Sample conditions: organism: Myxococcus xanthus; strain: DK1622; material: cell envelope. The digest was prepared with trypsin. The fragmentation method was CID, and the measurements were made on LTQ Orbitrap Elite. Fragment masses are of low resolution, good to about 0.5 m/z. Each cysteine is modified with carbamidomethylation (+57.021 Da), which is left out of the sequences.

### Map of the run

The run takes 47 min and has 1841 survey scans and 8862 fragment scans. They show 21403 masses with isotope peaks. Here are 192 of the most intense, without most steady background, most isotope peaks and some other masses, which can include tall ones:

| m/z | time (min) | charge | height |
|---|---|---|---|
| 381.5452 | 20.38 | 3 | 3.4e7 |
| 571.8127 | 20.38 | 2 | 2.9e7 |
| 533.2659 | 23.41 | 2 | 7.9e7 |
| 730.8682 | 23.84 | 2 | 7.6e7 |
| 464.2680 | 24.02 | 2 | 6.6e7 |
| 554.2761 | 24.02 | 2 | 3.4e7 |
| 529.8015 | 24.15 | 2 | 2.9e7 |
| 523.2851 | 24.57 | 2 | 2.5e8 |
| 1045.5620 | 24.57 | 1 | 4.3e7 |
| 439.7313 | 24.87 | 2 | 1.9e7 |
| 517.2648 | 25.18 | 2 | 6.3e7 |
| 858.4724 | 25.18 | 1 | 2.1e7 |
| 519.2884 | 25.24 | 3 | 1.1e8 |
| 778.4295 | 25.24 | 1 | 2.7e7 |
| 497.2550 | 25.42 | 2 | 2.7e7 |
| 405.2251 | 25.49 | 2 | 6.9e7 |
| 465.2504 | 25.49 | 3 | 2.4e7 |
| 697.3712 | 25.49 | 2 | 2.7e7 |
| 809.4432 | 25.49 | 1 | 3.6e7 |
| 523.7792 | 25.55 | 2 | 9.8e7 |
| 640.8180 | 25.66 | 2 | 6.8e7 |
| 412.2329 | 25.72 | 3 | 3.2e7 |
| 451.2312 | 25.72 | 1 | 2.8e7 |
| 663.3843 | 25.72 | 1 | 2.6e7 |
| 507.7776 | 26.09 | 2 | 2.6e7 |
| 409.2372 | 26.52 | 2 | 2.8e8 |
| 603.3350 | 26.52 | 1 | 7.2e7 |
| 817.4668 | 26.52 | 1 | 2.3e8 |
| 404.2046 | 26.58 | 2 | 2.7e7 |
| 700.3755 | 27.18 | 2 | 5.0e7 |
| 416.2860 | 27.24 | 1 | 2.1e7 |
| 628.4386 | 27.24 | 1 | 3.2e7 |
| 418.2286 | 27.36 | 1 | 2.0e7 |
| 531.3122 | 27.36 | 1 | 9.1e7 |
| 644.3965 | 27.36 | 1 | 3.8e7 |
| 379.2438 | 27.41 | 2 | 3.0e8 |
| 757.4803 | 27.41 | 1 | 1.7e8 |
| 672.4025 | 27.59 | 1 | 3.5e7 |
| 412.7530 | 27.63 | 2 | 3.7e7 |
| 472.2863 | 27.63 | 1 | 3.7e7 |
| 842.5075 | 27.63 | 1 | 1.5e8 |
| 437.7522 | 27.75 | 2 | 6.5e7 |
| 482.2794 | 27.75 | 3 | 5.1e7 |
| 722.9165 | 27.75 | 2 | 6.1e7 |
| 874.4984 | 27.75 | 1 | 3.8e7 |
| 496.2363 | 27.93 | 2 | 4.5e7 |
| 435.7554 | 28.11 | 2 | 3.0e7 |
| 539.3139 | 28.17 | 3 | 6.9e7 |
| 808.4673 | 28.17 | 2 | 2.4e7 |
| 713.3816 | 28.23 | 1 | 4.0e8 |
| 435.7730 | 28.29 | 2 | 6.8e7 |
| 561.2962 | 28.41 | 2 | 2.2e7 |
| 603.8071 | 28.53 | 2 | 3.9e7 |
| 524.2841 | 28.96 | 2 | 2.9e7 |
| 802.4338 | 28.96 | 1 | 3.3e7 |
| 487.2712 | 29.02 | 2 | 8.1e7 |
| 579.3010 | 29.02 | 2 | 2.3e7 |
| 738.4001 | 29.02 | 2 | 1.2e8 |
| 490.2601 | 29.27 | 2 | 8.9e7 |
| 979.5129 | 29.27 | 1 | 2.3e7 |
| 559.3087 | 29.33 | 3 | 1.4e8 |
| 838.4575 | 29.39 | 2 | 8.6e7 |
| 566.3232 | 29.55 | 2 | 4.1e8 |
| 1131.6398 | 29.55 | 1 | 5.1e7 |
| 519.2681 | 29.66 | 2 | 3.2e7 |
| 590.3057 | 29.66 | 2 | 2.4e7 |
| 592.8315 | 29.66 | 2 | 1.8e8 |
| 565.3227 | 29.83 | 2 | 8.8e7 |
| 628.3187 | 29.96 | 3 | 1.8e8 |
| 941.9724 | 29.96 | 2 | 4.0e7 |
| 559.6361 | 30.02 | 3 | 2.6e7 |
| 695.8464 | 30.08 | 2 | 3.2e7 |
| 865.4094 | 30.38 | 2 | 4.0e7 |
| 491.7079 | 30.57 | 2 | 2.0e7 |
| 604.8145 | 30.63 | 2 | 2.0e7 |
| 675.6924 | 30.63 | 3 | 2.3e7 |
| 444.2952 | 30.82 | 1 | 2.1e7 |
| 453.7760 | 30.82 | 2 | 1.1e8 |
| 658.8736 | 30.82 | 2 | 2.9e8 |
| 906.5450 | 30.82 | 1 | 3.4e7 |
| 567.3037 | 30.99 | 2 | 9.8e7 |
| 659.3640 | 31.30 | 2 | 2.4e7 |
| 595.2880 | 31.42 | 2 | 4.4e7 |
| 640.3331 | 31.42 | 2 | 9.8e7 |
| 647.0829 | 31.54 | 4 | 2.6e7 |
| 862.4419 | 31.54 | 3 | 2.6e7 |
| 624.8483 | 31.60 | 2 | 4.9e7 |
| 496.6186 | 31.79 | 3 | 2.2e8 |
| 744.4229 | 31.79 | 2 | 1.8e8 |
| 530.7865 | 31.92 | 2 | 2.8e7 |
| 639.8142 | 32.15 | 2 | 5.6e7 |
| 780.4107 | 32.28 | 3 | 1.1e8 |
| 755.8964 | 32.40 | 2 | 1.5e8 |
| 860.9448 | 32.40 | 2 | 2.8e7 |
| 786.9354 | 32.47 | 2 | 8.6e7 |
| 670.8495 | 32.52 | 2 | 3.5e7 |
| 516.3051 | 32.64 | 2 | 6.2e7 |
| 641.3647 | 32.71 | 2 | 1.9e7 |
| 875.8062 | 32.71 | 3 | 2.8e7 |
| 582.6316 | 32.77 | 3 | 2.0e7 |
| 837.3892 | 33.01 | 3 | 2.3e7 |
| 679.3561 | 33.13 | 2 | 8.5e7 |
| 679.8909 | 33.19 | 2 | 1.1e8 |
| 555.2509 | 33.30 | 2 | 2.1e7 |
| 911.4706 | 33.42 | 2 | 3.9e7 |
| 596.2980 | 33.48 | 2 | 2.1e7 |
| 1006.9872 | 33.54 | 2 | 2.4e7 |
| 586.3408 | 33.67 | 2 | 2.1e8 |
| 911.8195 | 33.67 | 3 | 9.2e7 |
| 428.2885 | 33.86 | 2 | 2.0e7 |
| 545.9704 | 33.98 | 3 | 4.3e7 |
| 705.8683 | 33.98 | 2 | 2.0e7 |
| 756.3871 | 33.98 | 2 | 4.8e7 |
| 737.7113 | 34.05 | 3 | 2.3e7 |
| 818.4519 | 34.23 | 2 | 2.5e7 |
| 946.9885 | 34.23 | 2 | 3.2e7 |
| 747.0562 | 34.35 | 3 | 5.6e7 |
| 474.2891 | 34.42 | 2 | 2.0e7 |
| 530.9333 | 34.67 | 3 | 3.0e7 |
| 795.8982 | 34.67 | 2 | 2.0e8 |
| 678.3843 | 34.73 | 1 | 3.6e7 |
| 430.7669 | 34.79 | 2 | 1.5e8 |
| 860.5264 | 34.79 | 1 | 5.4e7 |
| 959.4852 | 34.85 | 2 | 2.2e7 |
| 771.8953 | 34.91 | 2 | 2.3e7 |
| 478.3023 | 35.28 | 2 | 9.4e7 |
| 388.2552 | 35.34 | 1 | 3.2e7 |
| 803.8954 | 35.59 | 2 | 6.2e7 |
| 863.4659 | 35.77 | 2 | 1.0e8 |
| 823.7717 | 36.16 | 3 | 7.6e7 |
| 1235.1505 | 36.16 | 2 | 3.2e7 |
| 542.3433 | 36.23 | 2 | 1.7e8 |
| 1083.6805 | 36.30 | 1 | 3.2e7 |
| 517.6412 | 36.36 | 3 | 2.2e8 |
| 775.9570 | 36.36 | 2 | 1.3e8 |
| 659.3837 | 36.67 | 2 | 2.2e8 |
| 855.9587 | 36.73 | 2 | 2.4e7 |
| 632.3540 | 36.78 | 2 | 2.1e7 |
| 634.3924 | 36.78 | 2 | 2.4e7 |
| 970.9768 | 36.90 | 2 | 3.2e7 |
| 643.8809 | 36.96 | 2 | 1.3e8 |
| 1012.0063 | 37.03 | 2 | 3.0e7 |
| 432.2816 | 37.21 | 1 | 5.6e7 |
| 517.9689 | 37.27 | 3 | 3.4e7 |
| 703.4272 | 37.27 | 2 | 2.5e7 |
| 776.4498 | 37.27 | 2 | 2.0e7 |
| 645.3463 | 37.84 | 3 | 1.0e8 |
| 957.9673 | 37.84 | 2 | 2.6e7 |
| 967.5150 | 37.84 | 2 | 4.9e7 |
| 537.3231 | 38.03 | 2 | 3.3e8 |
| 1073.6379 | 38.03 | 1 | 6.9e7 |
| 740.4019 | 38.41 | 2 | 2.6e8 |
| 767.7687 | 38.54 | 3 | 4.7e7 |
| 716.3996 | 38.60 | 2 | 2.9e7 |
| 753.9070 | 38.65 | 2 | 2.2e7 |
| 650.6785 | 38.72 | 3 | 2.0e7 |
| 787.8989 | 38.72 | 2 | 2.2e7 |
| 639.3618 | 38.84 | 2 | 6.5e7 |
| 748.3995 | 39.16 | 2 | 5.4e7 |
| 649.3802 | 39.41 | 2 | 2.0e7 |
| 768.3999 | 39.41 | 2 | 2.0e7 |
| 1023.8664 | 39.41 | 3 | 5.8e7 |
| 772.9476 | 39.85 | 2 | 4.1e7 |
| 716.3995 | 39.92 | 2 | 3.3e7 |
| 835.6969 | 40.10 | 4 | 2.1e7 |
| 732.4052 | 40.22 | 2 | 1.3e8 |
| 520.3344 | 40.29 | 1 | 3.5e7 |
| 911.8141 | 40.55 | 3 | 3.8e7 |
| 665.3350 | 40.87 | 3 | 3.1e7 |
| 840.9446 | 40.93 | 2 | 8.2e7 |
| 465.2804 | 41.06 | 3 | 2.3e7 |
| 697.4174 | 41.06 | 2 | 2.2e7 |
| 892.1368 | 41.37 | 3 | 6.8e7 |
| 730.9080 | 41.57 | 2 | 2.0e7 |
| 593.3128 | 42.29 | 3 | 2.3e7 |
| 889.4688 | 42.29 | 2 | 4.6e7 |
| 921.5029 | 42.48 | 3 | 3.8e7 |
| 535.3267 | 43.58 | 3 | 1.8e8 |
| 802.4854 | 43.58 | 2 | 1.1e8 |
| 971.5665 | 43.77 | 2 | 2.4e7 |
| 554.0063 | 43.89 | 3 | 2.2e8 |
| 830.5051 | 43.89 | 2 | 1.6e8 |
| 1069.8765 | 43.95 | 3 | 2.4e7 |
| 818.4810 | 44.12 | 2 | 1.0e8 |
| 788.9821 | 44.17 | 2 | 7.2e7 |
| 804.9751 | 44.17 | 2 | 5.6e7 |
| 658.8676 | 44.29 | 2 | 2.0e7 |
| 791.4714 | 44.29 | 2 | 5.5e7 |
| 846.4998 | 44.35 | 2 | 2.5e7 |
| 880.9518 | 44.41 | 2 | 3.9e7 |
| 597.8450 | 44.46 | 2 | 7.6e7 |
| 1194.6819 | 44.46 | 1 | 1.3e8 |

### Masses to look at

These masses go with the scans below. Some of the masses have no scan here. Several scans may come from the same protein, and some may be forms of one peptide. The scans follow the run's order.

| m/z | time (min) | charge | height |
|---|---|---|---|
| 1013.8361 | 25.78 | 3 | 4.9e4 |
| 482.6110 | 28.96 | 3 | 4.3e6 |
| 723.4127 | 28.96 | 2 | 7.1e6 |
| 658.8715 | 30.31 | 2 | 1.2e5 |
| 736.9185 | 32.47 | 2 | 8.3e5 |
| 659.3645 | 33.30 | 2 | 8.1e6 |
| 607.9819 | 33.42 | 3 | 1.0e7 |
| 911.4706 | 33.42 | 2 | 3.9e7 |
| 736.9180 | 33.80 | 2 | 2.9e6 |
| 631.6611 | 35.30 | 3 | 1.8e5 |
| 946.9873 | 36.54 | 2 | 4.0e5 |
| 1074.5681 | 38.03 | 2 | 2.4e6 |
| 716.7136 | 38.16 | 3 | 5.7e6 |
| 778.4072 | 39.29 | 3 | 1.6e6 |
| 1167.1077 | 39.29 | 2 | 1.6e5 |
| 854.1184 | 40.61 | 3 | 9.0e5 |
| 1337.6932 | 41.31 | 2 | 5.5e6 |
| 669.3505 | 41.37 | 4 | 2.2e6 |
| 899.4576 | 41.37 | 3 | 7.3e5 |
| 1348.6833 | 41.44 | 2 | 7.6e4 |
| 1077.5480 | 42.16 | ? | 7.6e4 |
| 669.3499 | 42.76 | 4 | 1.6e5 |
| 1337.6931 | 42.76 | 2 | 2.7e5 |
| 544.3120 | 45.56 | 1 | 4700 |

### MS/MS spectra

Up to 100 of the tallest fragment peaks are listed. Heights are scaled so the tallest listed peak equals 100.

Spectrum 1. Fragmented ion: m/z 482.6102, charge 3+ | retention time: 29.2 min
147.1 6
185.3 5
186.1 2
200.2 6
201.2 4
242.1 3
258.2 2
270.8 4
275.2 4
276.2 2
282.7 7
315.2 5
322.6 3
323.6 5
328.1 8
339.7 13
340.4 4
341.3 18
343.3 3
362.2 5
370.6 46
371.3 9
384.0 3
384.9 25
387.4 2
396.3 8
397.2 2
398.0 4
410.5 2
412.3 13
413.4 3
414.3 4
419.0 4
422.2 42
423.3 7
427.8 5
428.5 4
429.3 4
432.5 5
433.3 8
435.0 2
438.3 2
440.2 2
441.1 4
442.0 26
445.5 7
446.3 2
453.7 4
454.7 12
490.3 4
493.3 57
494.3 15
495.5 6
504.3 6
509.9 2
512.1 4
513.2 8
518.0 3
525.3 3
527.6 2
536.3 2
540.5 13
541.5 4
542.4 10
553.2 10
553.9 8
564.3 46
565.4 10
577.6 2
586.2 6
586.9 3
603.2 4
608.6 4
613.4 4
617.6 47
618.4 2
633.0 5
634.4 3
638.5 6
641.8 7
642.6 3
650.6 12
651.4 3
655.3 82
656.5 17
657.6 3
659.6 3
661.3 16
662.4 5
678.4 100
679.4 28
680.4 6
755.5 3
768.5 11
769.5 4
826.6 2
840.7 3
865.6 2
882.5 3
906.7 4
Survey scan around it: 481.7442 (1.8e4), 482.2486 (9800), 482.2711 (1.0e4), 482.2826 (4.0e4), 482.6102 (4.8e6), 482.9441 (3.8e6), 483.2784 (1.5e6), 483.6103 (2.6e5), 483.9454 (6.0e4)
Labelled peaks: 147.1 = y1, 275.2 = y2, 422.2 = y3, 493.3 = y4, 564.3 = y5, 678.4 = y6, 339.7 = y6^2, 553.2 = y10^2, 242.1 = b2, 341.3 = b3, 412.3 = b4, 540.5 = b5, 655.3 = b6, 328.1 = b6^2, 768.5 = b7, 384.9 = b7^2, 882.5 = b8, 442.0 = b8^2, 650.6 = b12^2, 661.3 = y6-NH3, 413.4 = b4+i, 423.3 = y3+i, 494.3 = y4+i, 541.5 = b5+i, 565.4 = y5+i, 656.5 = b6+i, 662.4 = y6-NH3+i, 679.4 = y6+i, 769.5 = b7+i
Suggested sequence: KLVAQN[Deamidated]LNAAFQK
Assignment confidence: 95%

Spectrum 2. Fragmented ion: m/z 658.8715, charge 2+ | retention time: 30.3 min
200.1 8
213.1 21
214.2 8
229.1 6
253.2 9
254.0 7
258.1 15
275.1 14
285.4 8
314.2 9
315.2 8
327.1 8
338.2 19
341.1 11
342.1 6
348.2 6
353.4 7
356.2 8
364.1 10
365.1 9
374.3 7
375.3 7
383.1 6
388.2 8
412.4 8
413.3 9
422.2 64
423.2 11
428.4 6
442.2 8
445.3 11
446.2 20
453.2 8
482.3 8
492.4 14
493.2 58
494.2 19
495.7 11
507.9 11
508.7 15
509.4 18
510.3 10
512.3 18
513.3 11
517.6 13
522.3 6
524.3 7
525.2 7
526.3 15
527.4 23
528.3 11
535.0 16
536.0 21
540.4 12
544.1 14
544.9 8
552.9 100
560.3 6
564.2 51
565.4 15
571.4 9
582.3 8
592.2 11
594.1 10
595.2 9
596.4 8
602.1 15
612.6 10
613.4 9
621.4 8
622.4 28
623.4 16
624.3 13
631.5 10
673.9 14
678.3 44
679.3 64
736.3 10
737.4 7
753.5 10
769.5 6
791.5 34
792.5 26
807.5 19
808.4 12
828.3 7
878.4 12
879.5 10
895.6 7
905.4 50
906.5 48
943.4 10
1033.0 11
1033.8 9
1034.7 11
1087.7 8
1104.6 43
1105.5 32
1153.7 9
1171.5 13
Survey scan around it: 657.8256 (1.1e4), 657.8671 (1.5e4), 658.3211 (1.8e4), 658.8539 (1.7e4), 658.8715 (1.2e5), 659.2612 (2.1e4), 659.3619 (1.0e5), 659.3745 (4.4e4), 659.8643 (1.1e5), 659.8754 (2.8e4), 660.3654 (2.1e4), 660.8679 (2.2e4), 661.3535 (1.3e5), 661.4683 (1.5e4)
Compared with scan 1, this peptide measures about 129.08 Da lighter. Recurring here: scan 1's y2, y3, y4, y5, y6 and y10^2. Moved by the same mass: that scan's b6 to 526.3 (b5 here), b8 to 753.5 (b7 here).
Labelled peaks: 275.1 = y2, 422.2 = y3, 493.2 = y4, 564.2 = y5, 678.3 = y6, 791.5 = y7, 905.4 = y8, 453.2 = y8^2, 1104.6 = y10, 552.9 = y10^2, 213.1 = b2, 526.3 = b5, 753.5 = b7, 895.6 = b9, 258.1 = y2-NH3, 621.4 = b6-H2O, 736.3 = b7-NH3, 878.4 = b9-NH3, 423.2 = y3+i, 494.2 = y4+i, 565.4 = y5+i, 1105.5 = y10+i
Suggested sequence: LVAQNLNAAFQK
Assignment confidence: 99%

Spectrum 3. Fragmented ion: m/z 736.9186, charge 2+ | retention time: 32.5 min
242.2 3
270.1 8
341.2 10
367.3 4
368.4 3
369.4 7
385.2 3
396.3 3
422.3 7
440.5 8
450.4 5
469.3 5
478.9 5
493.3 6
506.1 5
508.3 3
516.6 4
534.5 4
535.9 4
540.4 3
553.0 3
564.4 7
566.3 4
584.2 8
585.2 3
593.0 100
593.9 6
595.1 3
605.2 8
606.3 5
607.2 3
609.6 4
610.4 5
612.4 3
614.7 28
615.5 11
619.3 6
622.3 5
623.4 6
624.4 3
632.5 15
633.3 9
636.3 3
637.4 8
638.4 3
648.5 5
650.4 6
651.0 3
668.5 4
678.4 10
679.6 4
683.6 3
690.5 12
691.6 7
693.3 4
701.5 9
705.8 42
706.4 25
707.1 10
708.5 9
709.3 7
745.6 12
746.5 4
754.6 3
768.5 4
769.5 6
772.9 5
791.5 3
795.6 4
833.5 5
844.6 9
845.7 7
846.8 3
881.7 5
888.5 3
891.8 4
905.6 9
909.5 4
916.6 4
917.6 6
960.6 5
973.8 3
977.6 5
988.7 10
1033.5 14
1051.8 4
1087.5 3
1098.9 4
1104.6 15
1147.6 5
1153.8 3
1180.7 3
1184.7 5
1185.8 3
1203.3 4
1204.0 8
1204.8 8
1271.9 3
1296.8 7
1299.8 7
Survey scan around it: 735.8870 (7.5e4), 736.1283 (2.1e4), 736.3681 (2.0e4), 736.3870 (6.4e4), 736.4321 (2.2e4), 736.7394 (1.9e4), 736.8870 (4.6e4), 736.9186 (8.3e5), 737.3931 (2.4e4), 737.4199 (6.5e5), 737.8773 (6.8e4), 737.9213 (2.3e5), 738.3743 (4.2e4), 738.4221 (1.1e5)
Against scan 1, this peptide measures about 27.01 Da heavier. Shared peaks include that scan's y4, y5 and y6. Shifted by that mass: that scan's b7 to 795.6, b8 to 909.5.
Labelled peaks: 493.3 = y4, 564.4 = y5, 678.4 = y6, 791.5 = y7, 905.6 = y8, 1033.5 = y9, 1104.6 = y10, 369.4 = b3, 440.5 = b4, 795.6 = b7, 909.5 = b8, 1051.8 = b10, 888.5 = y8-NH3, 1299.8 = y12-NH3, 1180.7 = b11-H2O, 242.2 = a2, 341.2 = a3, 540.4 = a5, 679.6 = y6+i
Suggested sequence: [Formyl]-KLVAQNLNAAFQK
Assignment confidence: 75%
Alternative assignments: K[Formyl]LVAQNLNAAFQK [5%]
The peaks do not settle the modification site.

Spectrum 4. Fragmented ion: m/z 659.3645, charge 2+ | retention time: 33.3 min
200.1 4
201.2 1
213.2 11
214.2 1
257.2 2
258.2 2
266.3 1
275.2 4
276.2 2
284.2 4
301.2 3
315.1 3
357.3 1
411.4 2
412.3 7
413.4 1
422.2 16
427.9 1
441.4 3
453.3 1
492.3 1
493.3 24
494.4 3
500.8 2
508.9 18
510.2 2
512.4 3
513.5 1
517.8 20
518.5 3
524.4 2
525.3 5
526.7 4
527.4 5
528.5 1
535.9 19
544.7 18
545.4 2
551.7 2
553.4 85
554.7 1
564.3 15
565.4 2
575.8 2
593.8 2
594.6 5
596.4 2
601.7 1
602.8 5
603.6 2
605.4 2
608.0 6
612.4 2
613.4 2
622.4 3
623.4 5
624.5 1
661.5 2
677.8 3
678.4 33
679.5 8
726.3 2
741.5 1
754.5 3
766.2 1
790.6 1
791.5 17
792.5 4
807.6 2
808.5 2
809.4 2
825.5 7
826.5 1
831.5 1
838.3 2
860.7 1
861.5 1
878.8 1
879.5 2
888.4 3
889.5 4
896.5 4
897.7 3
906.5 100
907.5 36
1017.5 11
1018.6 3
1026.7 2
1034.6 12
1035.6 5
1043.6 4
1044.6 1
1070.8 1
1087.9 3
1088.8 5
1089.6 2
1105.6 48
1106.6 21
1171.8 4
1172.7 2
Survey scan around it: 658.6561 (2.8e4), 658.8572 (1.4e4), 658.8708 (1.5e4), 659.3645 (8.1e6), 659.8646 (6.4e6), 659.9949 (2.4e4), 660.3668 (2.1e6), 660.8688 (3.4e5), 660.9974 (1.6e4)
Relative to scan 2, this peptide measures about 0.99 Da heavier. Shared peaks include that scan's b2, y2, y3, y4, y5, y6, y7 and y10^2.
Labelled peaks: 275.2 = y2, 422.2 = y3, 493.3 = y4, 564.3 = y5, 678.4 = y6, 791.5 = y7, 906.5 = y8, 1034.6 = y9, 517.8 = y9^2, 1105.6 = y10, 553.4 = y10^2, 602.8 = y11^2, 213.2 = b2, 284.2 = b3, 412.3 = b4, 527.4 = b5, 754.5 = b7, 825.5 = b8, 896.5 = b9, 1043.6 = b10, 257.2 = y2-H2O, 258.2 = y2-NH3, 889.5 = y8-NH3, 1017.5 = y9-NH3, 622.4 = b6-H2O, 623.4 = b6-NH3, 808.5 = b8-NH3, 879.5 = b9-NH3, 612.4 = a6, 413.4 = b4+i, 494.4 = y4+i, 528.5 = b5+i, 565.4 = y5+i, 624.5 = b6-NH3+i, 679.5 = y6+i, 792.5 = y7+i, 826.5 = b8+i, 897.7 = b9+i, 907.5 = y8+i, 1018.6 = y9-NH3+i, 1035.6 = y9+i, 1044.6 = b10+i, 1106.6 = y10+i
Suggested sequence: LVAQN[Deamidated]LNAAFQK
Assignment confidence: 99%

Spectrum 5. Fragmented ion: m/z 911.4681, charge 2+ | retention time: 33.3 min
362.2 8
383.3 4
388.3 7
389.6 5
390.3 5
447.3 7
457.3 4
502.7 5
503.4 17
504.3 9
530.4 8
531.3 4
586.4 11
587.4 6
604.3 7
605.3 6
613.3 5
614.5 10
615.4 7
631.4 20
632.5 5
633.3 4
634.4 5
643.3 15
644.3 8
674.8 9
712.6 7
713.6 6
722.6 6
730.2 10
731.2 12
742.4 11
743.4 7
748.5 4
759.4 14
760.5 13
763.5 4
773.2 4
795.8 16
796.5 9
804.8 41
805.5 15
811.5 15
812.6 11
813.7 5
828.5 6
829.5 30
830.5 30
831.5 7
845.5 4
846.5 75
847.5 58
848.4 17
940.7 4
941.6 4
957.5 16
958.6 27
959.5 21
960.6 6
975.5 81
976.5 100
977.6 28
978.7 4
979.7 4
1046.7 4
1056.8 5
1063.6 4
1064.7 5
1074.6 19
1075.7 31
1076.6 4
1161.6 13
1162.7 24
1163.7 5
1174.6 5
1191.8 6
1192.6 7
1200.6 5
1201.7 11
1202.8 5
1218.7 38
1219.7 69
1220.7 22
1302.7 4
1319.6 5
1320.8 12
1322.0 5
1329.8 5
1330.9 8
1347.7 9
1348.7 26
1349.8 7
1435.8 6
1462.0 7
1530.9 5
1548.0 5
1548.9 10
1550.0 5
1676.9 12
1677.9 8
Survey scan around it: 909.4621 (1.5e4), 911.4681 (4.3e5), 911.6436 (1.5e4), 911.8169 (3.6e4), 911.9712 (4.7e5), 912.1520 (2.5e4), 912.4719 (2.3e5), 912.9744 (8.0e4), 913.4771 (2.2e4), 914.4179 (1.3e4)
Labelled peaks: 388.3 = y3, 503.4 = y4, 631.4 = y5, 759.4 = y6, 846.5 = y7, 975.5 = y8, 1074.6 = y9, 1161.6 = y10, 1218.7 = y11, 1347.7 = y12, 731.2 = y13^2, 804.8 = y14^2, 362.2 = b3, 604.3 = b5, 748.5 = b7, 976.5 = b9, 1063.6 = b10, 1191.8 = b11, 1319.6 = b12, 613.3 = y5-H2O, 614.5 = y5-NH3, 742.4 = y6-NH3, 828.5 = y7-H2O, 957.5 = y8-H2O, 1200.6 = y11-H2O, 1201.7 = y11-NH3, 1329.8 = y12-H2O, 457.3 = b4-H2O, 586.4 = b5-H2O, 643.3 = b6-H2O, 829.5 = b8-H2O, 958.6 = b9-H2O, 1174.6 = b11-NH3, 1302.7 = b12-NH3, 447.3 = a4, 632.5 = y5+i, 644.3 = b6-H2O+i, 743.4 = y6-NH3+i, 977.6 = b9+i, 1202.8 = y11-NH3+i
Suggested sequence: TIFLEGSVESQQDLQK
Assignment confidence: 99%

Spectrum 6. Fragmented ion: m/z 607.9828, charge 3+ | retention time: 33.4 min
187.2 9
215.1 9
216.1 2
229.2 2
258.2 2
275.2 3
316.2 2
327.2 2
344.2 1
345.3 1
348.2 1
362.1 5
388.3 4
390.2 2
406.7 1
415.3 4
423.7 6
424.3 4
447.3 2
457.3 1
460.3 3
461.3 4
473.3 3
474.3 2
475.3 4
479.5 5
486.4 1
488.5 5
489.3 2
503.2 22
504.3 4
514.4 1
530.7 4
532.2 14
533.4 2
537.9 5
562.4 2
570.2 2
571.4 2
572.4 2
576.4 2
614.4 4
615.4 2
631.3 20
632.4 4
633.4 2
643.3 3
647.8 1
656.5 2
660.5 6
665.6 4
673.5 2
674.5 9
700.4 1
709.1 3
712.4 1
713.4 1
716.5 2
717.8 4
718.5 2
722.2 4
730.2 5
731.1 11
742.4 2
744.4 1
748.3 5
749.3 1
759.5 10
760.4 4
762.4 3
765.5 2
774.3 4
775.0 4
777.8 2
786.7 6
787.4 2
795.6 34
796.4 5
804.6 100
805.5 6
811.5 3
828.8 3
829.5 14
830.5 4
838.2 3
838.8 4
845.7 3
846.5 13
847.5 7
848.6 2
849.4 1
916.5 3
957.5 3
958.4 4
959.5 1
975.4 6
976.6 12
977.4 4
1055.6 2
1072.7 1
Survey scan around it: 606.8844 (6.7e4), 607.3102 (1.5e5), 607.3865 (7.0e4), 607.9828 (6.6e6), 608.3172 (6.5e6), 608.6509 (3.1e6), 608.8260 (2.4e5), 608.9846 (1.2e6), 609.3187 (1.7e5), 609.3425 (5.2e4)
The same neutral mass as scan 5, in a different charge state and at about the same time. Recurring here: that scan's y3, y4, y5, y6, y7, y8, y13^2 and y14^2.
Labelled peaks: 275.2 = y2, 388.3 = y3, 503.2 = y4, 631.3 = y5, 759.5 = y6, 846.5 = y7, 975.4 = y8, 537.9 = y9^2, 674.5 = y12^2, 731.1 = y13^2, 804.6 = y14^2, 215.1 = b2, 362.1 = b3, 475.3 = b4, 976.6 = b9, 532.2 = b10^2, 957.5 = y8-H2O, 795.6 = y14-H2O^2, 643.3 = b6-H2O, 187.2 = a2, 829.5 = b15-H2O^2 or b8-H2O, 504.3 = y4+i, 632.4 = y5+i, 760.4 = y6+i, 977.4 = b9+i
Suggested sequence: TIFLEGSVESQQDLQK
Assignment confidence: 99%

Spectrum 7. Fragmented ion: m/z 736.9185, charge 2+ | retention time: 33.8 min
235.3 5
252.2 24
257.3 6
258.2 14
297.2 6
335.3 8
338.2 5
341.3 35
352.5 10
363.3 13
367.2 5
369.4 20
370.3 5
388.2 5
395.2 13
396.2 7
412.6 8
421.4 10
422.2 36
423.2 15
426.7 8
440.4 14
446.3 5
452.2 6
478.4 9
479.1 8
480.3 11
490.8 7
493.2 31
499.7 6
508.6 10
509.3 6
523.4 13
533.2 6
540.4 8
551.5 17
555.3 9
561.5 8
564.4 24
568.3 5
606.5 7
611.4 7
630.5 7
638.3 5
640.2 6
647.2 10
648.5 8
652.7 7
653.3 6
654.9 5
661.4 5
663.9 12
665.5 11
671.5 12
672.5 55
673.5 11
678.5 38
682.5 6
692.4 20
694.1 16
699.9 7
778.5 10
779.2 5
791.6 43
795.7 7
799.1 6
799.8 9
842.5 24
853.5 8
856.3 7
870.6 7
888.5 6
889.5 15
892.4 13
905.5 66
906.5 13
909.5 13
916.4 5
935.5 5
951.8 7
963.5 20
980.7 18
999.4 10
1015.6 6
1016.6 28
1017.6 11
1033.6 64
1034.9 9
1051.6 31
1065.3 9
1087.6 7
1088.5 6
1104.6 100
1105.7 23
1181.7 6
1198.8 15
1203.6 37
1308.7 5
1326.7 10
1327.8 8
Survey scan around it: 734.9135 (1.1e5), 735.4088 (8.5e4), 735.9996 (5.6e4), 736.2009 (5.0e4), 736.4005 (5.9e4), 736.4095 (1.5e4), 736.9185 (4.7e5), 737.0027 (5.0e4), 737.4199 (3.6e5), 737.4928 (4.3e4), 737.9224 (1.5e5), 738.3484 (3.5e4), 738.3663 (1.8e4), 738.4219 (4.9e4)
Against scan 1, this peptide measures about 27.01 Da heavier. Recurring here: scan 1's y3, y4, y5 and y6. Shifted by that mass: that scan's b6 to 682.5, b7 to 795.7, b8 to 909.5.
Labelled peaks: 422.2 = y3, 493.2 = y4, 564.4 = y5, 678.5 = y6, 791.6 = y7, 905.5 = y8, 1033.6 = y9, 1104.6 = y10, 1203.6 = y11, 369.4 = b3, 440.4 = b4, 568.3 = b5, 682.5 = b6, 795.7 = b7, 909.5 = b8, 980.7 = b9, 1051.6 = b10, 1198.8 = b11, 1326.7 = b12, 257.3 = y2-H2O, 258.2 = y2-NH3, 661.4 = y6-NH3, 888.5 = y8-NH3, 1015.6 = y9-H2O, 1016.6 = y9-NH3, 1087.6 = y10-NH3, 252.2 = b2-H2O, 551.5 = b5-NH3, 665.5 = b6-NH3, 778.5 = b7-NH3, 892.4 = b8-NH3, 963.5 = b9-NH3, 1181.7 = b11-NH3, 1308.7 = b12-H2O, 341.3 = a3, 540.4 = a5, 370.3 = b3+i, 906.5 = y8+i, 1017.6 = y9-NH3+i, 1105.7 = y10+i, 1327.8 = b12+i
Suggested sequence: [Formyl]-KLVAQNLNAAFQK
Assignment confidence: 80%
Alternative assignments: K[Formyl]LVAQNLNAAFQK [5%]
The peaks do not settle the modification site.

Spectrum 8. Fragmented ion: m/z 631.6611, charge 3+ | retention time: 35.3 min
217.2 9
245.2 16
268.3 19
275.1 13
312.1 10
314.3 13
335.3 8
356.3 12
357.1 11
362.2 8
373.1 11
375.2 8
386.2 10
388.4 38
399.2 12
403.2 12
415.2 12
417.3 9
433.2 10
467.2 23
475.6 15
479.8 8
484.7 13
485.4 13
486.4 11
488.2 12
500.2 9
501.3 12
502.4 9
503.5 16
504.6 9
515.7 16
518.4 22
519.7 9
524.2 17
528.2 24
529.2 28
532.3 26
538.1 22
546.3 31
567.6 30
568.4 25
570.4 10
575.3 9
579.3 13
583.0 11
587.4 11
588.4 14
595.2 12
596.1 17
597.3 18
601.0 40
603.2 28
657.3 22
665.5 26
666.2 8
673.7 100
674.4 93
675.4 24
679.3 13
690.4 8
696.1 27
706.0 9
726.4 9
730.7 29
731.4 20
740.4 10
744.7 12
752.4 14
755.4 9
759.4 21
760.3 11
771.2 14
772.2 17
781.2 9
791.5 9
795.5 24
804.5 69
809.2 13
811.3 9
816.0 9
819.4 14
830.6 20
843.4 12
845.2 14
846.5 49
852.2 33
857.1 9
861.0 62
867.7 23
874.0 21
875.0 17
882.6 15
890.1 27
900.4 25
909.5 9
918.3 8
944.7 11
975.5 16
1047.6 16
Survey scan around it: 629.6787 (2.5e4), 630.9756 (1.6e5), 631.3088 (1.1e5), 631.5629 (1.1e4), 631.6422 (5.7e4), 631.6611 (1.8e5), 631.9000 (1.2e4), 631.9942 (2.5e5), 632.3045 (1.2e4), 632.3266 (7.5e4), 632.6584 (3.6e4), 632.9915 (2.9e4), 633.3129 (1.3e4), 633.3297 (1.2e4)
Relative to scan 6, this peptide measures about 71.03 Da heavier. Recurring here: scan 6's y3, y4, y6, y7, y8, y9^2, y12^2 and y14^2. Shifted by that mass: that scan's b3 to 433.2 (b4 here), b4 to 546.3 (b5 here), b9 to 1047.6 (b10 here).
Labelled peaks: 275.1 = y2, 388.4 = y3, 503.5 = y4, 759.4 = y6, 846.5 = y7, 975.5 = y8, 538.1 = y9^2, 674.4 = y12^2, 804.5 = y14^2, 861.0 = y15^2, 433.2 = b4, 546.3 = b5, 819.4 = b8, 918.3 = b9, 1047.6 = b10, 696.1 = b13^2, 874.0 = b16^2, 601.0 = y11-H2O^2, 666.2 = y12-NH3^2, 852.2 = y15-H2O^2, 760.3 = y6+i
Suggested sequence: ATIFLEGSVESQQDLQK
Assignment confidence: 99%

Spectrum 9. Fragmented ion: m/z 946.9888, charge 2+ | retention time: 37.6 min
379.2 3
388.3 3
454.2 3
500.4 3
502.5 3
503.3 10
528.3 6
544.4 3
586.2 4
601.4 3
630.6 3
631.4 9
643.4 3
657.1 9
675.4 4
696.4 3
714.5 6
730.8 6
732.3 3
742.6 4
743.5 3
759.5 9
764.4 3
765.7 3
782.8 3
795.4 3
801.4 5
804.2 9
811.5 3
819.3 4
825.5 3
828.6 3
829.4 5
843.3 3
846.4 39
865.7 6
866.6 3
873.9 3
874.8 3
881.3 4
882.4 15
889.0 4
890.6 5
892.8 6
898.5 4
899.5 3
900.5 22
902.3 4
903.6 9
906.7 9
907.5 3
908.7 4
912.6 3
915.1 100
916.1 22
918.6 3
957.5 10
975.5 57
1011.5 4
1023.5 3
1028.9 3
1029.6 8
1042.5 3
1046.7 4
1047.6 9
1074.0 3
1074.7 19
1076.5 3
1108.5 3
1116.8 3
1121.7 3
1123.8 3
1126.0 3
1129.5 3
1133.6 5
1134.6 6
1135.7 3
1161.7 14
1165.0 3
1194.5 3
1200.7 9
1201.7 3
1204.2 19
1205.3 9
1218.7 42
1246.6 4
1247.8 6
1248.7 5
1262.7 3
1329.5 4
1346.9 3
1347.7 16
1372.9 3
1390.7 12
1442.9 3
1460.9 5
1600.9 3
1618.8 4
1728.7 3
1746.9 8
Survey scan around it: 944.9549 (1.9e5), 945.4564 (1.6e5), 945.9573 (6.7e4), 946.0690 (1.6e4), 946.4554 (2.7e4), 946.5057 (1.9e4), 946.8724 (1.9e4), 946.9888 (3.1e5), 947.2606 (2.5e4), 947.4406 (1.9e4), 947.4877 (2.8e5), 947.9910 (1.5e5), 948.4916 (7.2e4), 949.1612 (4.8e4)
Same neutral mass as scan 8, in a different charge state, but 2 min later. Recurring here: that scan's b8, b9, b10, y3, y4, y6, y7 and y8.
Labelled peaks: 388.3 = y3, 503.3 = y4, 631.4 = y5, 759.5 = y6, 846.4 = y7, 975.5 = y8, 1074.7 = y9, 1161.7 = y10, 1218.7 = y11, 1347.7 = y12, 1460.9 = y13, 675.4 = b6, 732.3 = b7, 819.3 = b8, 918.6 = b9, 1047.6 = b10, 1134.6 = b11, 1262.7 = b12, 1390.7 = b13, 1618.8 = b15, 1746.9 = b16, 829.4 = y7-NH3, 957.5 = y8-H2O, 1200.7 = y11-H2O, 528.3 = b5-H2O, 714.5 = b7-H2O, 801.4 = b8-H2O, 900.5 = b9-H2O, 1029.6 = b10-H2O, 1372.9 = b13-H2O, 1600.9 = b15-H2O, 890.6 = a9, 1135.7 = b11+i
Suggested sequence: ATIFLEGSVESQQDLQK
Assignment confidence: 99%

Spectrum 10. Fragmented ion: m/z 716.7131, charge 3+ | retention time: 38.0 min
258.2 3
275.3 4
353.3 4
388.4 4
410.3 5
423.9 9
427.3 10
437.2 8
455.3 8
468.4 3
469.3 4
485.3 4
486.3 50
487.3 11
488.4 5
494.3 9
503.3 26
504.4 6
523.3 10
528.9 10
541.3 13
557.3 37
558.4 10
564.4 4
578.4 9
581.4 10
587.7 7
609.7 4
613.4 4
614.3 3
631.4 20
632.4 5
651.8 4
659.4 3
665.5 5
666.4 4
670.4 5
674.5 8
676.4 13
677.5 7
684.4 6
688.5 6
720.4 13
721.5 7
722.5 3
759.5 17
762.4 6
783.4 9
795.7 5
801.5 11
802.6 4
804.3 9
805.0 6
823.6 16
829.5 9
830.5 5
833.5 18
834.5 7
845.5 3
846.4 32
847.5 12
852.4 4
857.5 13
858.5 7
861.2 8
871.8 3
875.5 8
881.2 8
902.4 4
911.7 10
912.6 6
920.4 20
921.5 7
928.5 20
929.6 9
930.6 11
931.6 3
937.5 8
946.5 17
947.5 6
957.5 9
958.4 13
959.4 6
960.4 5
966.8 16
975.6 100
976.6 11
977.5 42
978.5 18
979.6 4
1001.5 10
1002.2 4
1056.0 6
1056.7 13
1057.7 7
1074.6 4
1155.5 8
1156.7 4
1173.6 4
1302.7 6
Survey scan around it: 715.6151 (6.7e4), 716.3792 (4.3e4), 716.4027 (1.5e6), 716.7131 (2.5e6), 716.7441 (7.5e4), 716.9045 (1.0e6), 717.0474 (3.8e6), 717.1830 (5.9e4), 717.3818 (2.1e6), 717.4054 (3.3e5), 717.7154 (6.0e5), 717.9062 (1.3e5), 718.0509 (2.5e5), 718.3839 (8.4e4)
Compared with scan 9, this peptide measures about 255.15 Da heavier. The peaks in common include scan 9's y3, y4, y5, y6 and y7. Moved by the same mass: scan 9's b6 to 930.6 (b9 here), b9 to 1173.6 (b12 here), b10 to 1302.7 (b13 here).
Labelled peaks: 275.3 = y2, 388.4 = y3, 503.3 = y4, 631.4 = y5, 759.5 = y6, 846.4 = y7, 423.9 = y7^2, 581.4 = y10^2, 674.5 = y12^2, 804.3 = y14^2, 911.7 = y16^2, 541.3 = b6, 688.5 = b7, 801.5 = b8, 930.6 = b9, 494.3 = b10^2, 1173.6 = b12, 1302.7 = b13, 823.6 = b16^2, 881.2 = b17^2, 937.5 = b18^2, 1001.5 = b19^2, 258.2 = y2-NH3, 486.3 = y4-NH3, 613.4 = y5-H2O, 829.5 = y7-NH3, 957.5 = y8-H2O, 410.3 = b5-H2O, 523.3 = b6-H2O, 578.4 = b12-H2O^2, 928.5 = b18-H2O^2, 975.6 = y18^2 or y8, 487.3 = y4-NH3+i, 504.4 = y4+i, 632.4 = y5+i, 802.6 = b8+i, 830.5 = y7-NH3+i, 847.5 = y7+i, 931.6 = b9+i
Suggested sequence: VVGATIFLEGSVESQQDLQK
Assignment confidence: 99%

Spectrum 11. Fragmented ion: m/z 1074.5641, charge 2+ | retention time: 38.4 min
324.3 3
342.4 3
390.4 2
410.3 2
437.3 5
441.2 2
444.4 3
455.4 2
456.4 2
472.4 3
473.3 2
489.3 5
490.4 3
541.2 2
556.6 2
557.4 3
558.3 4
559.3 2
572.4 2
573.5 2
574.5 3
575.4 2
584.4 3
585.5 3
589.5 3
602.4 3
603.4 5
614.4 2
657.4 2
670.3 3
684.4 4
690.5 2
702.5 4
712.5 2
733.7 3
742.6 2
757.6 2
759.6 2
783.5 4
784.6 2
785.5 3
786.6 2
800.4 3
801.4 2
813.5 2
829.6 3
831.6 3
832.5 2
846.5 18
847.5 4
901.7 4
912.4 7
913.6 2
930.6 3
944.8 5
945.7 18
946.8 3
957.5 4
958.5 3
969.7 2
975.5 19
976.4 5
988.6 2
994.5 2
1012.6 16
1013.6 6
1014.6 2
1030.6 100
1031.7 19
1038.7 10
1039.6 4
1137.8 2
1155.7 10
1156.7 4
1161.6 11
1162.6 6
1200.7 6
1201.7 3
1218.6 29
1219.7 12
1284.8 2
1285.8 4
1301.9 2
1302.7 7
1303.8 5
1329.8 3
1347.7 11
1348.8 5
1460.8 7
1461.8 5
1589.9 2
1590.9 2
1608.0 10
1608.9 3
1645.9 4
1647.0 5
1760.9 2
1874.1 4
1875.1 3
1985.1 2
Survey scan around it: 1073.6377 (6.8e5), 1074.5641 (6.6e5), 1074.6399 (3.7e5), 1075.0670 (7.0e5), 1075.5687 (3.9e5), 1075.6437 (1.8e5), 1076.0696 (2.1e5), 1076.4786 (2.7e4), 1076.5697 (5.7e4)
Same neutral mass as scan 10, at another charge and at about the same time. The peaks in common include that scan's b9, b13 and y7.
Labelled peaks: 846.5 = y7, 975.5 = y8, 1161.6 = y10, 1218.6 = y11, 1347.7 = y12, 1460.8 = y13, 1608.0 = y14, 930.6 = b9, 1302.7 = b13, 1645.9 = b16, 1760.9 = b17, 1874.1 = b18, 614.4 = y5-NH3, 957.5 = y8-H2O, 1200.7 = y11-H2O, 1589.9 = y14-H2O, 410.3 = b5-H2O, 783.5 = b8-H2O, 969.7 = b10-H2O, 1155.7 = b12-H2O, 1284.8 = b13-H2O, 784.6 = b8-H2O+i, 847.5 = y7+i, 976.4 = y8+i, 1156.7 = b12-H2O+i, 1162.6 = y10+i, 1201.7 = y11-H2O+i, 1219.7 = y11+i, 1303.8 = b13+i, 1348.8 = y12+i, 1461.8 = y13+i, 1590.9 = y14-H2O+i, 1608.9 = y14+i
Suggested sequence: VVGATIFLEGSVESQQDLQK
Assignment confidence: 99%

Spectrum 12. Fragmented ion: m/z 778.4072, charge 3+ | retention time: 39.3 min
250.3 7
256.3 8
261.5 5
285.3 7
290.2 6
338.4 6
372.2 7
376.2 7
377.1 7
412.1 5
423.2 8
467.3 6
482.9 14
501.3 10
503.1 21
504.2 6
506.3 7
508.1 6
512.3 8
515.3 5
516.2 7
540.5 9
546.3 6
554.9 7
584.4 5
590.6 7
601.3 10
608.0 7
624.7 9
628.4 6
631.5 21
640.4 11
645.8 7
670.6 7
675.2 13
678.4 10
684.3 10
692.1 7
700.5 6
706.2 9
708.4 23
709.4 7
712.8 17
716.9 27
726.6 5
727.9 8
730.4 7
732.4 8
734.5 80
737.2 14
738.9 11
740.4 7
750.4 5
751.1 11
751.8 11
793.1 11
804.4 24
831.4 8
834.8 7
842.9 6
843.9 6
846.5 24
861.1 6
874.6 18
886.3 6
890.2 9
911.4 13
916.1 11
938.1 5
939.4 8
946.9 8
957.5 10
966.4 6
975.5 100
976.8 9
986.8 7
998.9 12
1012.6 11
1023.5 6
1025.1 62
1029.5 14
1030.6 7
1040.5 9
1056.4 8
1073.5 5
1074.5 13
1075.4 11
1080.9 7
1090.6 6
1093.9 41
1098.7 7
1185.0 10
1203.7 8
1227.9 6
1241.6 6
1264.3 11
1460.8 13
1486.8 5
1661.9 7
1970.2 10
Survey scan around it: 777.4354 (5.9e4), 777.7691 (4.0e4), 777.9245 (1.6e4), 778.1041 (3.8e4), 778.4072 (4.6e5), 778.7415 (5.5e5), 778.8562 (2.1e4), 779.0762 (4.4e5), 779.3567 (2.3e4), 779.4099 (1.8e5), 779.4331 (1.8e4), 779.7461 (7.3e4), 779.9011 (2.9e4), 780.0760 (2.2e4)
Against scan 10, the neutral mass is about 185.08 Da heavier. The peaks in common include that scan's y4, y5, y7, y14^2 and y16^2. Shifted by that mass, divided by the ion's charge: scan 10's b6 to 726.6 (b8 here), b16^2 to 916.1 (b18^2 here), b19^2 to 1093.9 (b21^2 here).
Labelled peaks: 503.1 = y4, 631.5 = y5, 846.5 = y7, 975.5 = y8, 1074.5 = y9, 1460.8 = y13, 804.4 = y14^2, 861.1 = y15^2, 911.4 = y16^2, 1025.1 = y19^2, 285.3 = b3, 512.3 = b6, 726.6 = b8, 916.1 = b18^2, 1093.9 = b21^2, 957.5 = y8-H2O, 938.1 = y17-H2O^2, 423.2 = b5-H2O, 708.4 = b8-H2O, 1241.6 = b13-H2O, 504.2 = y4+i, 1075.4 = y9+i
Suggested sequence: ANVVGATIFLEGSVESQQDLQK
Assignment confidence: 99%

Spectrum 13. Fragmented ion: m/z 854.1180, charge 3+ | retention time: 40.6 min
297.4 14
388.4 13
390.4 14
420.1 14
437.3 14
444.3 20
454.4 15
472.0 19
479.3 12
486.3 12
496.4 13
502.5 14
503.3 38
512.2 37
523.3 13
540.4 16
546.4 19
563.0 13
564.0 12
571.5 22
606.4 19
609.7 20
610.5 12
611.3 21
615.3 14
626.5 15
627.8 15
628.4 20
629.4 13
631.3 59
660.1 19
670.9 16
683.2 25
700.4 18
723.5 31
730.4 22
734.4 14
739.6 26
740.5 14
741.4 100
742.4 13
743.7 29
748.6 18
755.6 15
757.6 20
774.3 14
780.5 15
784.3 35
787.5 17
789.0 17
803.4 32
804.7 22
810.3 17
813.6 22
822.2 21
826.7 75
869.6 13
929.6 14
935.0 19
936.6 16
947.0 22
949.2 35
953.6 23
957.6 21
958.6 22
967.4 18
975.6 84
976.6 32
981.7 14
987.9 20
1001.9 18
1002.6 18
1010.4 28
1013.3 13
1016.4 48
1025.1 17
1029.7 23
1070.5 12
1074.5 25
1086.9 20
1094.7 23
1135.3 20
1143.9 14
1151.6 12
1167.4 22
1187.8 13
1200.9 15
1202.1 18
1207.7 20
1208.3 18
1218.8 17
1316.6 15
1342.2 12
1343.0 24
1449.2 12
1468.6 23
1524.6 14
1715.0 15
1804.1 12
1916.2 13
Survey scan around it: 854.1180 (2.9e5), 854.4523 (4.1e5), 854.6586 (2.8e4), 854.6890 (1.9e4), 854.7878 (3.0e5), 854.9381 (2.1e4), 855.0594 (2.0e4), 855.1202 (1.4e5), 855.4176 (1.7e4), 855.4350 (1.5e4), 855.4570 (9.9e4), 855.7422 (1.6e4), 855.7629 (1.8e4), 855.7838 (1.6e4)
Compared with scan 12, this peptide measures about 227.13 Da heavier. Recurring here: that scan's y4, y5, y9, y14^2 and y19^2. Shifted by that mass, divided by the ion's charge: scan 12's b3 to 512.2 (b5 here), b6 to 739.6 (b8 here), b8 to 953.6 (b10 here), b18^2 to 1029.7 (b20^2 here), b21^2 to 1207.7 (b23^2 here).
Labelled peaks: 388.4 = y3, 503.3 = y4, 631.3 = y5, 1074.5 = y9, 1218.8 = y11, 804.7 = y14^2, 947.0 = y17^2, 1025.1 = y19^2, 1167.4 = y22^2, 512.2 = b5, 611.3 = b6, 739.6 = b8, 953.6 = b10, 700.4 = b14^2, 1715.0 = b17, 1029.7 = b20^2, 1086.9 = b21^2, 1143.9 = b22^2, 1207.7 = b23^2, 486.3 = y4-NH3, 741.4 = y6-H2O, 784.3 = b16-H2O^2, 975.6 = y8 or y18^2, 740.5 = b8+i, 742.4 = y6-H2O+i
Suggested sequence: VQANVVGATIFLEGSVESQQDLQK
Assignment confidence: 99%

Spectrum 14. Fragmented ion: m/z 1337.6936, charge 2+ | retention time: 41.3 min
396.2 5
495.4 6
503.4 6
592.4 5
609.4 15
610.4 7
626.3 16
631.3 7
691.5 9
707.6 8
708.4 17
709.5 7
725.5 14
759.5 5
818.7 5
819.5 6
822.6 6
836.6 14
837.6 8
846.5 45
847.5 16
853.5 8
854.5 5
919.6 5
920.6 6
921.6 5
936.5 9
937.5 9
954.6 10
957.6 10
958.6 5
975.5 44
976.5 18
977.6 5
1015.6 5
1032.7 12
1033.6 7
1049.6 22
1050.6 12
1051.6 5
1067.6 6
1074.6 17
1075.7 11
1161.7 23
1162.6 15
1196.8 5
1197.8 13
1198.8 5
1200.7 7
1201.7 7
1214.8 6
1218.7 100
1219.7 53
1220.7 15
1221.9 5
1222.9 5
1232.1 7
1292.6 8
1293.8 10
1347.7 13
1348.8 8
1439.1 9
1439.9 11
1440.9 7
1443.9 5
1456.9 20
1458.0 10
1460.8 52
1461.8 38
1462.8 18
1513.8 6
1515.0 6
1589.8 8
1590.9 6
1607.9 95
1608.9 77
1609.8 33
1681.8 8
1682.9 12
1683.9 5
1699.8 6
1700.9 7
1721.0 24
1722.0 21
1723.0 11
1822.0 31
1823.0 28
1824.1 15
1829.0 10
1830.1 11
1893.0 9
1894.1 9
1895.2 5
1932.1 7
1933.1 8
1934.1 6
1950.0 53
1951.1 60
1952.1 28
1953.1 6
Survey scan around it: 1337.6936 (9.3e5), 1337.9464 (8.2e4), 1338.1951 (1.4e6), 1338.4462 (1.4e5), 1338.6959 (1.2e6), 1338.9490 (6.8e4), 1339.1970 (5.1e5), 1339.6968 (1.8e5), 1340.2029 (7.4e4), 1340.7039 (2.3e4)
Against scan 13, this peptide measures about 114.04 Da heavier. Shared peaks include that scan's y4, y5, y9 and y11. Shifted by that mass: that scan's b5 to 626.3 (b6 here), b6 to 725.5 (b7 here), b8 to 853.5 (b9 here), b10 to 1067.6 (b11 here), b17 to 1829.0 (b18 here).
Labelled peaks: 503.4 = y4, 631.3 = y5, 759.5 = y6, 846.5 = y7, 975.5 = y8, 1074.6 = y9, 1161.7 = y10, 1218.7 = y11, 1347.7 = y12, 1460.8 = y13, 1607.9 = y14, 1721.0 = y15, 1822.0 = y16, 1893.0 = y17, 1950.0 = y18, 626.3 = b6, 725.5 = b7, 853.5 = b9, 954.6 = b10, 1067.6 = b11, 1214.8 = b12, 1456.9 = b14, 1513.8 = b15, 1829.0 = b18, 957.6 = y8-H2O, 1200.7 = y11-H2O, 1589.8 = y14-H2O, 1932.1 = y18-H2O, 396.2 = b4-NH3, 609.4 = b6-NH3, 707.6 = b7-H2O, 708.4 = b7-NH3, 836.6 = b9-NH3, 936.5 = b10-H2O, 1049.6 = b11-H2O, 1196.8 = b12-H2O, 1197.8 = b12-NH3, 1439.9 = b14-NH3, 1682.9 = b17-NH3, 610.4 = b6-NH3+i, 709.5 = b7-NH3+i, 837.6 = b9-NH3+i, 847.5 = y7+i, 854.5 = b9+i, 976.5 = y8+i, 1075.7 = y9+i, 1162.6 = y10+i, 1198.8 = b12-NH3+i, 1219.7 = y11+i, 1348.8 = y12+i, 1440.9 = b14-NH3+i, 1458.0 = b14+i, 1461.8 = y13+i, 1608.9 = y14+i, 1683.9 = b17-NH3+i, 1722.0 = y15+i, 1823.0 = y16+i, 1830.1 = b18+i, 1894.1 = y17+i, 1951.1 = y18+i
Suggested sequence: NVQANVVGATIFLEGSVESQQDLQK
Assignment confidence: 99%

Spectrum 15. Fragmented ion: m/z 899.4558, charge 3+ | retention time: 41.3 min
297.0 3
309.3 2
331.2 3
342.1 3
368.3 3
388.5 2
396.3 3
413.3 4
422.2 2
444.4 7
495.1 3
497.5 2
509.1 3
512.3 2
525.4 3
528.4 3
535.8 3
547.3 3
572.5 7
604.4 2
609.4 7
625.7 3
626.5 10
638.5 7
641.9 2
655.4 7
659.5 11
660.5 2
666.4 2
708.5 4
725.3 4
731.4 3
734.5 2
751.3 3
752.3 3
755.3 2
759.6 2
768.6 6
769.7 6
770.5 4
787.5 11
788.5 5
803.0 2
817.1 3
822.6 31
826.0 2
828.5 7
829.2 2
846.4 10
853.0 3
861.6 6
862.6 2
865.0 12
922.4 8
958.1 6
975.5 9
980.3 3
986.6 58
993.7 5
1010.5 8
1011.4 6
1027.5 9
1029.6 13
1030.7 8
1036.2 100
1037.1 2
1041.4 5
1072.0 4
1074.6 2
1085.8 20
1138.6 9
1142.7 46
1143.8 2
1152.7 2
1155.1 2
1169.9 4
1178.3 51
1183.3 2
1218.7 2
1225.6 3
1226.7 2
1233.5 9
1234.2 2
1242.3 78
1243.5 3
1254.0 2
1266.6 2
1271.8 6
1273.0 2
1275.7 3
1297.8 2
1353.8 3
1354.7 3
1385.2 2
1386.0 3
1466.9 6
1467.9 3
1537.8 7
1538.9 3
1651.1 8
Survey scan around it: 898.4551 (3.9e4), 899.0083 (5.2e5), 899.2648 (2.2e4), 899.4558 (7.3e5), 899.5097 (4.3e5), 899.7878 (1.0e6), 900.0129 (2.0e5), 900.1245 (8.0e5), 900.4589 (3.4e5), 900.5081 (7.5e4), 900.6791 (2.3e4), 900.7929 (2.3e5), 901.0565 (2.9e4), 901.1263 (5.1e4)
Compared with scan 14, this peptide measures about 21.97 Da heavier. Recurring here: that scan's b6, y6, y7, y8, y9 and y11.
Labelled peaks: 759.6 = y6, 846.4 = y7, 975.5 = y8, 1074.6 = y9, 1218.7 = y11, 922.4 = y16^2, 958.1 = y17^2, 986.6 = y18^2, 1036.2 = y19^2, 1085.8 = y20^2, 1142.7 = y21^2, 1178.3 = y22^2, 1242.3 = y23^2, 342.1 = b3, 413.3 = b4, 626.5 = b6, 828.5 = y7-H2O, 1233.5 = y23-H2O^2 or y23-NH3^2
Suggested sequence: NVQANVVGATIFLEGSVESQQDLQK and a sodium ion in place of a proton (+21.982 Da), position not fixed by the fragments
Assignment confidence: 90%

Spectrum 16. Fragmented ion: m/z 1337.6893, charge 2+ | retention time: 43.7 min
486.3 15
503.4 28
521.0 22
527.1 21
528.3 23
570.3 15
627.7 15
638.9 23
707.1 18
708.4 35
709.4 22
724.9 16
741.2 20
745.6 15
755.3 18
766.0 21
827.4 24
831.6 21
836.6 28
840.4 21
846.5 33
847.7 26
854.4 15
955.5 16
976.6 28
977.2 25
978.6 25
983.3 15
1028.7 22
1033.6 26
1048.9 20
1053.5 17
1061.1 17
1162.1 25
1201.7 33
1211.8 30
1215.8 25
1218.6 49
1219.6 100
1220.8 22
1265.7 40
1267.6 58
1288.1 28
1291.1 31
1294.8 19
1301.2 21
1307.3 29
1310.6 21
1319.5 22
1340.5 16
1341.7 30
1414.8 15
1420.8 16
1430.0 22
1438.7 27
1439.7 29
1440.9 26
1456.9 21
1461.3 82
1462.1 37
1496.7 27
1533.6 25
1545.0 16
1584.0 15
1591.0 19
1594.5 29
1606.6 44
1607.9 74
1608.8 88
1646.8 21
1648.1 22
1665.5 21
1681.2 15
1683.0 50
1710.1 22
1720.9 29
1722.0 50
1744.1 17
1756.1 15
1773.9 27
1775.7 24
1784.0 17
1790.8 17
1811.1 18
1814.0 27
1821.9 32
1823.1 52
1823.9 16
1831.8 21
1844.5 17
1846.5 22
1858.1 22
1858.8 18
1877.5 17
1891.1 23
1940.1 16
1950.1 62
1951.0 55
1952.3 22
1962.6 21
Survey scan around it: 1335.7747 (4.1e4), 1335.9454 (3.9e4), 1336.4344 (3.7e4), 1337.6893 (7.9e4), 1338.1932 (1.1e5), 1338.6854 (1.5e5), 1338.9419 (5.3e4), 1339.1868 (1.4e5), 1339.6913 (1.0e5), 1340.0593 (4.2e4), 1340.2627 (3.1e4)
The same precursor as scan 14, but 2 min later. The peaks in common include that scan's b14, y4, y7, y11, y14, y15, y16 and y18.
Labelled peaks: 503.4 = y4, 846.5 = y7, 1218.6 = y11, 1607.9 = y14, 1720.9 = y15, 1821.9 = y16, 1950.1 = y18, 1456.9 = b14, 486.3 = y4-NH3, 708.4 = b7-NH3, 836.6 = b9-NH3, 1439.7 = b14-NH3, 1496.7 = b15-NH3, 1811.1 = b18-H2O, 1608.8 = y14+i, 1951.0 = y18+i
Suggested sequence: NVQANVVGATIFLEGSVESQQDLQK
Assignment confidence: 90%

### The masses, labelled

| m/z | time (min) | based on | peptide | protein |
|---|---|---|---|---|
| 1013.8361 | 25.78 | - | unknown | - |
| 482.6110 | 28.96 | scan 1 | KLVAQN[Deamidated]LNAAFQK | Protein transporter, outer bacterial membrane secretin (Secretin) family (Q1D7R4) |
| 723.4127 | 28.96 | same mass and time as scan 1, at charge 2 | KLVAQN[Deamidated]LNAAFQK | Protein transporter, outer bacterial membrane secretin (Secretin) family (Q1D7R4) |
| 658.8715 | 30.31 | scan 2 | LVAQNLNAAFQK | Protein transporter, outer bacterial membrane secretin (Secretin) family (Q1D7R4) |
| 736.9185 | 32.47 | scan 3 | [Formyl]-KLVAQNLNAAFQK (uncertain) | Protein transporter, outer bacterial membrane secretin (Secretin) family (Q1D7R4), if the peptide is right |
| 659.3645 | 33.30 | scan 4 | LVAQN[Deamidated]LNAAFQK | Protein transporter, outer bacterial membrane secretin (Secretin) family (Q1D7R4) |
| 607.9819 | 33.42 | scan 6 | TIFLEGSVESQQDLQK | Protein transporter, outer bacterial membrane secretin (Secretin) family (Q1D7R4) |
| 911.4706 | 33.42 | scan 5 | TIFLEGSVESQQDLQK | Protein transporter, outer bacterial membrane secretin (Secretin) family (Q1D7R4) |
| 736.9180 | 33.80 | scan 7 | [Formyl]-KLVAQNLNAAFQK (site uncertain) | Protein transporter, outer bacterial membrane secretin (Secretin) family (Q1D7R4) |
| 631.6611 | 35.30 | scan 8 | ATIFLEGSVESQQDLQK | Protein transporter, outer bacterial membrane secretin (Secretin) family (Q1D7R4) |
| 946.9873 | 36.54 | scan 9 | ATIFLEGSVESQQDLQK | Protein transporter, outer bacterial membrane secretin (Secretin) family (Q1D7R4) |
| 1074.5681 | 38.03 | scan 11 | VVGATIFLEGSVESQQDLQK | Protein transporter, outer bacterial membrane secretin (Secretin) family (Q1D7R4) |
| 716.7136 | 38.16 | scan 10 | VVGATIFLEGSVESQQDLQK | Protein transporter, outer bacterial membrane secretin (Secretin) family (Q1D7R4) |
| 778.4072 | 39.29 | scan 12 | ANVVGATIFLEGSVESQQDLQK | Protein transporter, outer bacterial membrane secretin (Secretin) family (Q1D7R4) |
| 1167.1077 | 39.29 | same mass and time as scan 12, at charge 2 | ANVVGATIFLEGSVESQQDLQK | Protein transporter, outer bacterial membrane secretin (Secretin) family (Q1D7R4) |
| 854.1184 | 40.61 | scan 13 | VQANVVGATIFLEGSVESQQDLQK | Protein transporter, outer bacterial membrane secretin (Secretin) family (Q1D7R4) |
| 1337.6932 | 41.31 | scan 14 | NVQANVVGATIFLEGSVESQQDLQK | Protein transporter, outer bacterial membrane secretin (Secretin) family (Q1D7R4) |
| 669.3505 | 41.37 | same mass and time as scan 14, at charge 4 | NVQANVVGATIFLEGSVESQQDLQK | Protein transporter, outer bacterial membrane secretin (Secretin) family (Q1D7R4) |
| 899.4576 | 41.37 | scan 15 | NVQANVVGATIFLEGSVESQQDLQK with a sodium ion in place of a proton (+21.982 Da); the site is not settled | Protein transporter, outer bacterial membrane secretin (Secretin) family (Q1D7R4) |
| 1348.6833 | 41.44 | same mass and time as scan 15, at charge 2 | NVQANVVGATIFLEGSVESQQDLQK plus a sodium ion in place of a proton (+21.982 Da), site not determined | Protein transporter, outer bacterial membrane secretin (Secretin) family (Q1D7R4) |
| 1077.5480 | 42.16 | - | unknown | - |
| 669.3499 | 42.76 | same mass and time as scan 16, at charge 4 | NVQANVVGATIFLEGSVESQQDLQK | Protein transporter, outer bacterial membrane secretin (Secretin) family (Q1D7R4) |
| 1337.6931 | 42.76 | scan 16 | NVQANVVGATIFLEGSVESQQDLQK | Protein transporter, outer bacterial membrane secretin (Secretin) family (Q1D7R4) |
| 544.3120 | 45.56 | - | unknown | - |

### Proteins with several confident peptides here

- Scans 1, 2, 4, 5, 6, 7, 8, 9, 10, 11, 12, 13, 14, 15 and 16: 8 peptides of Protein transporter, outer bacterial membrane secretin (Secretin) family (MXAN_3106, Q1D7R4, Myxococcus xanthus). These scans cover residues 163-175 and 180-204 of its 482 residues. Scan 3 may belong here too.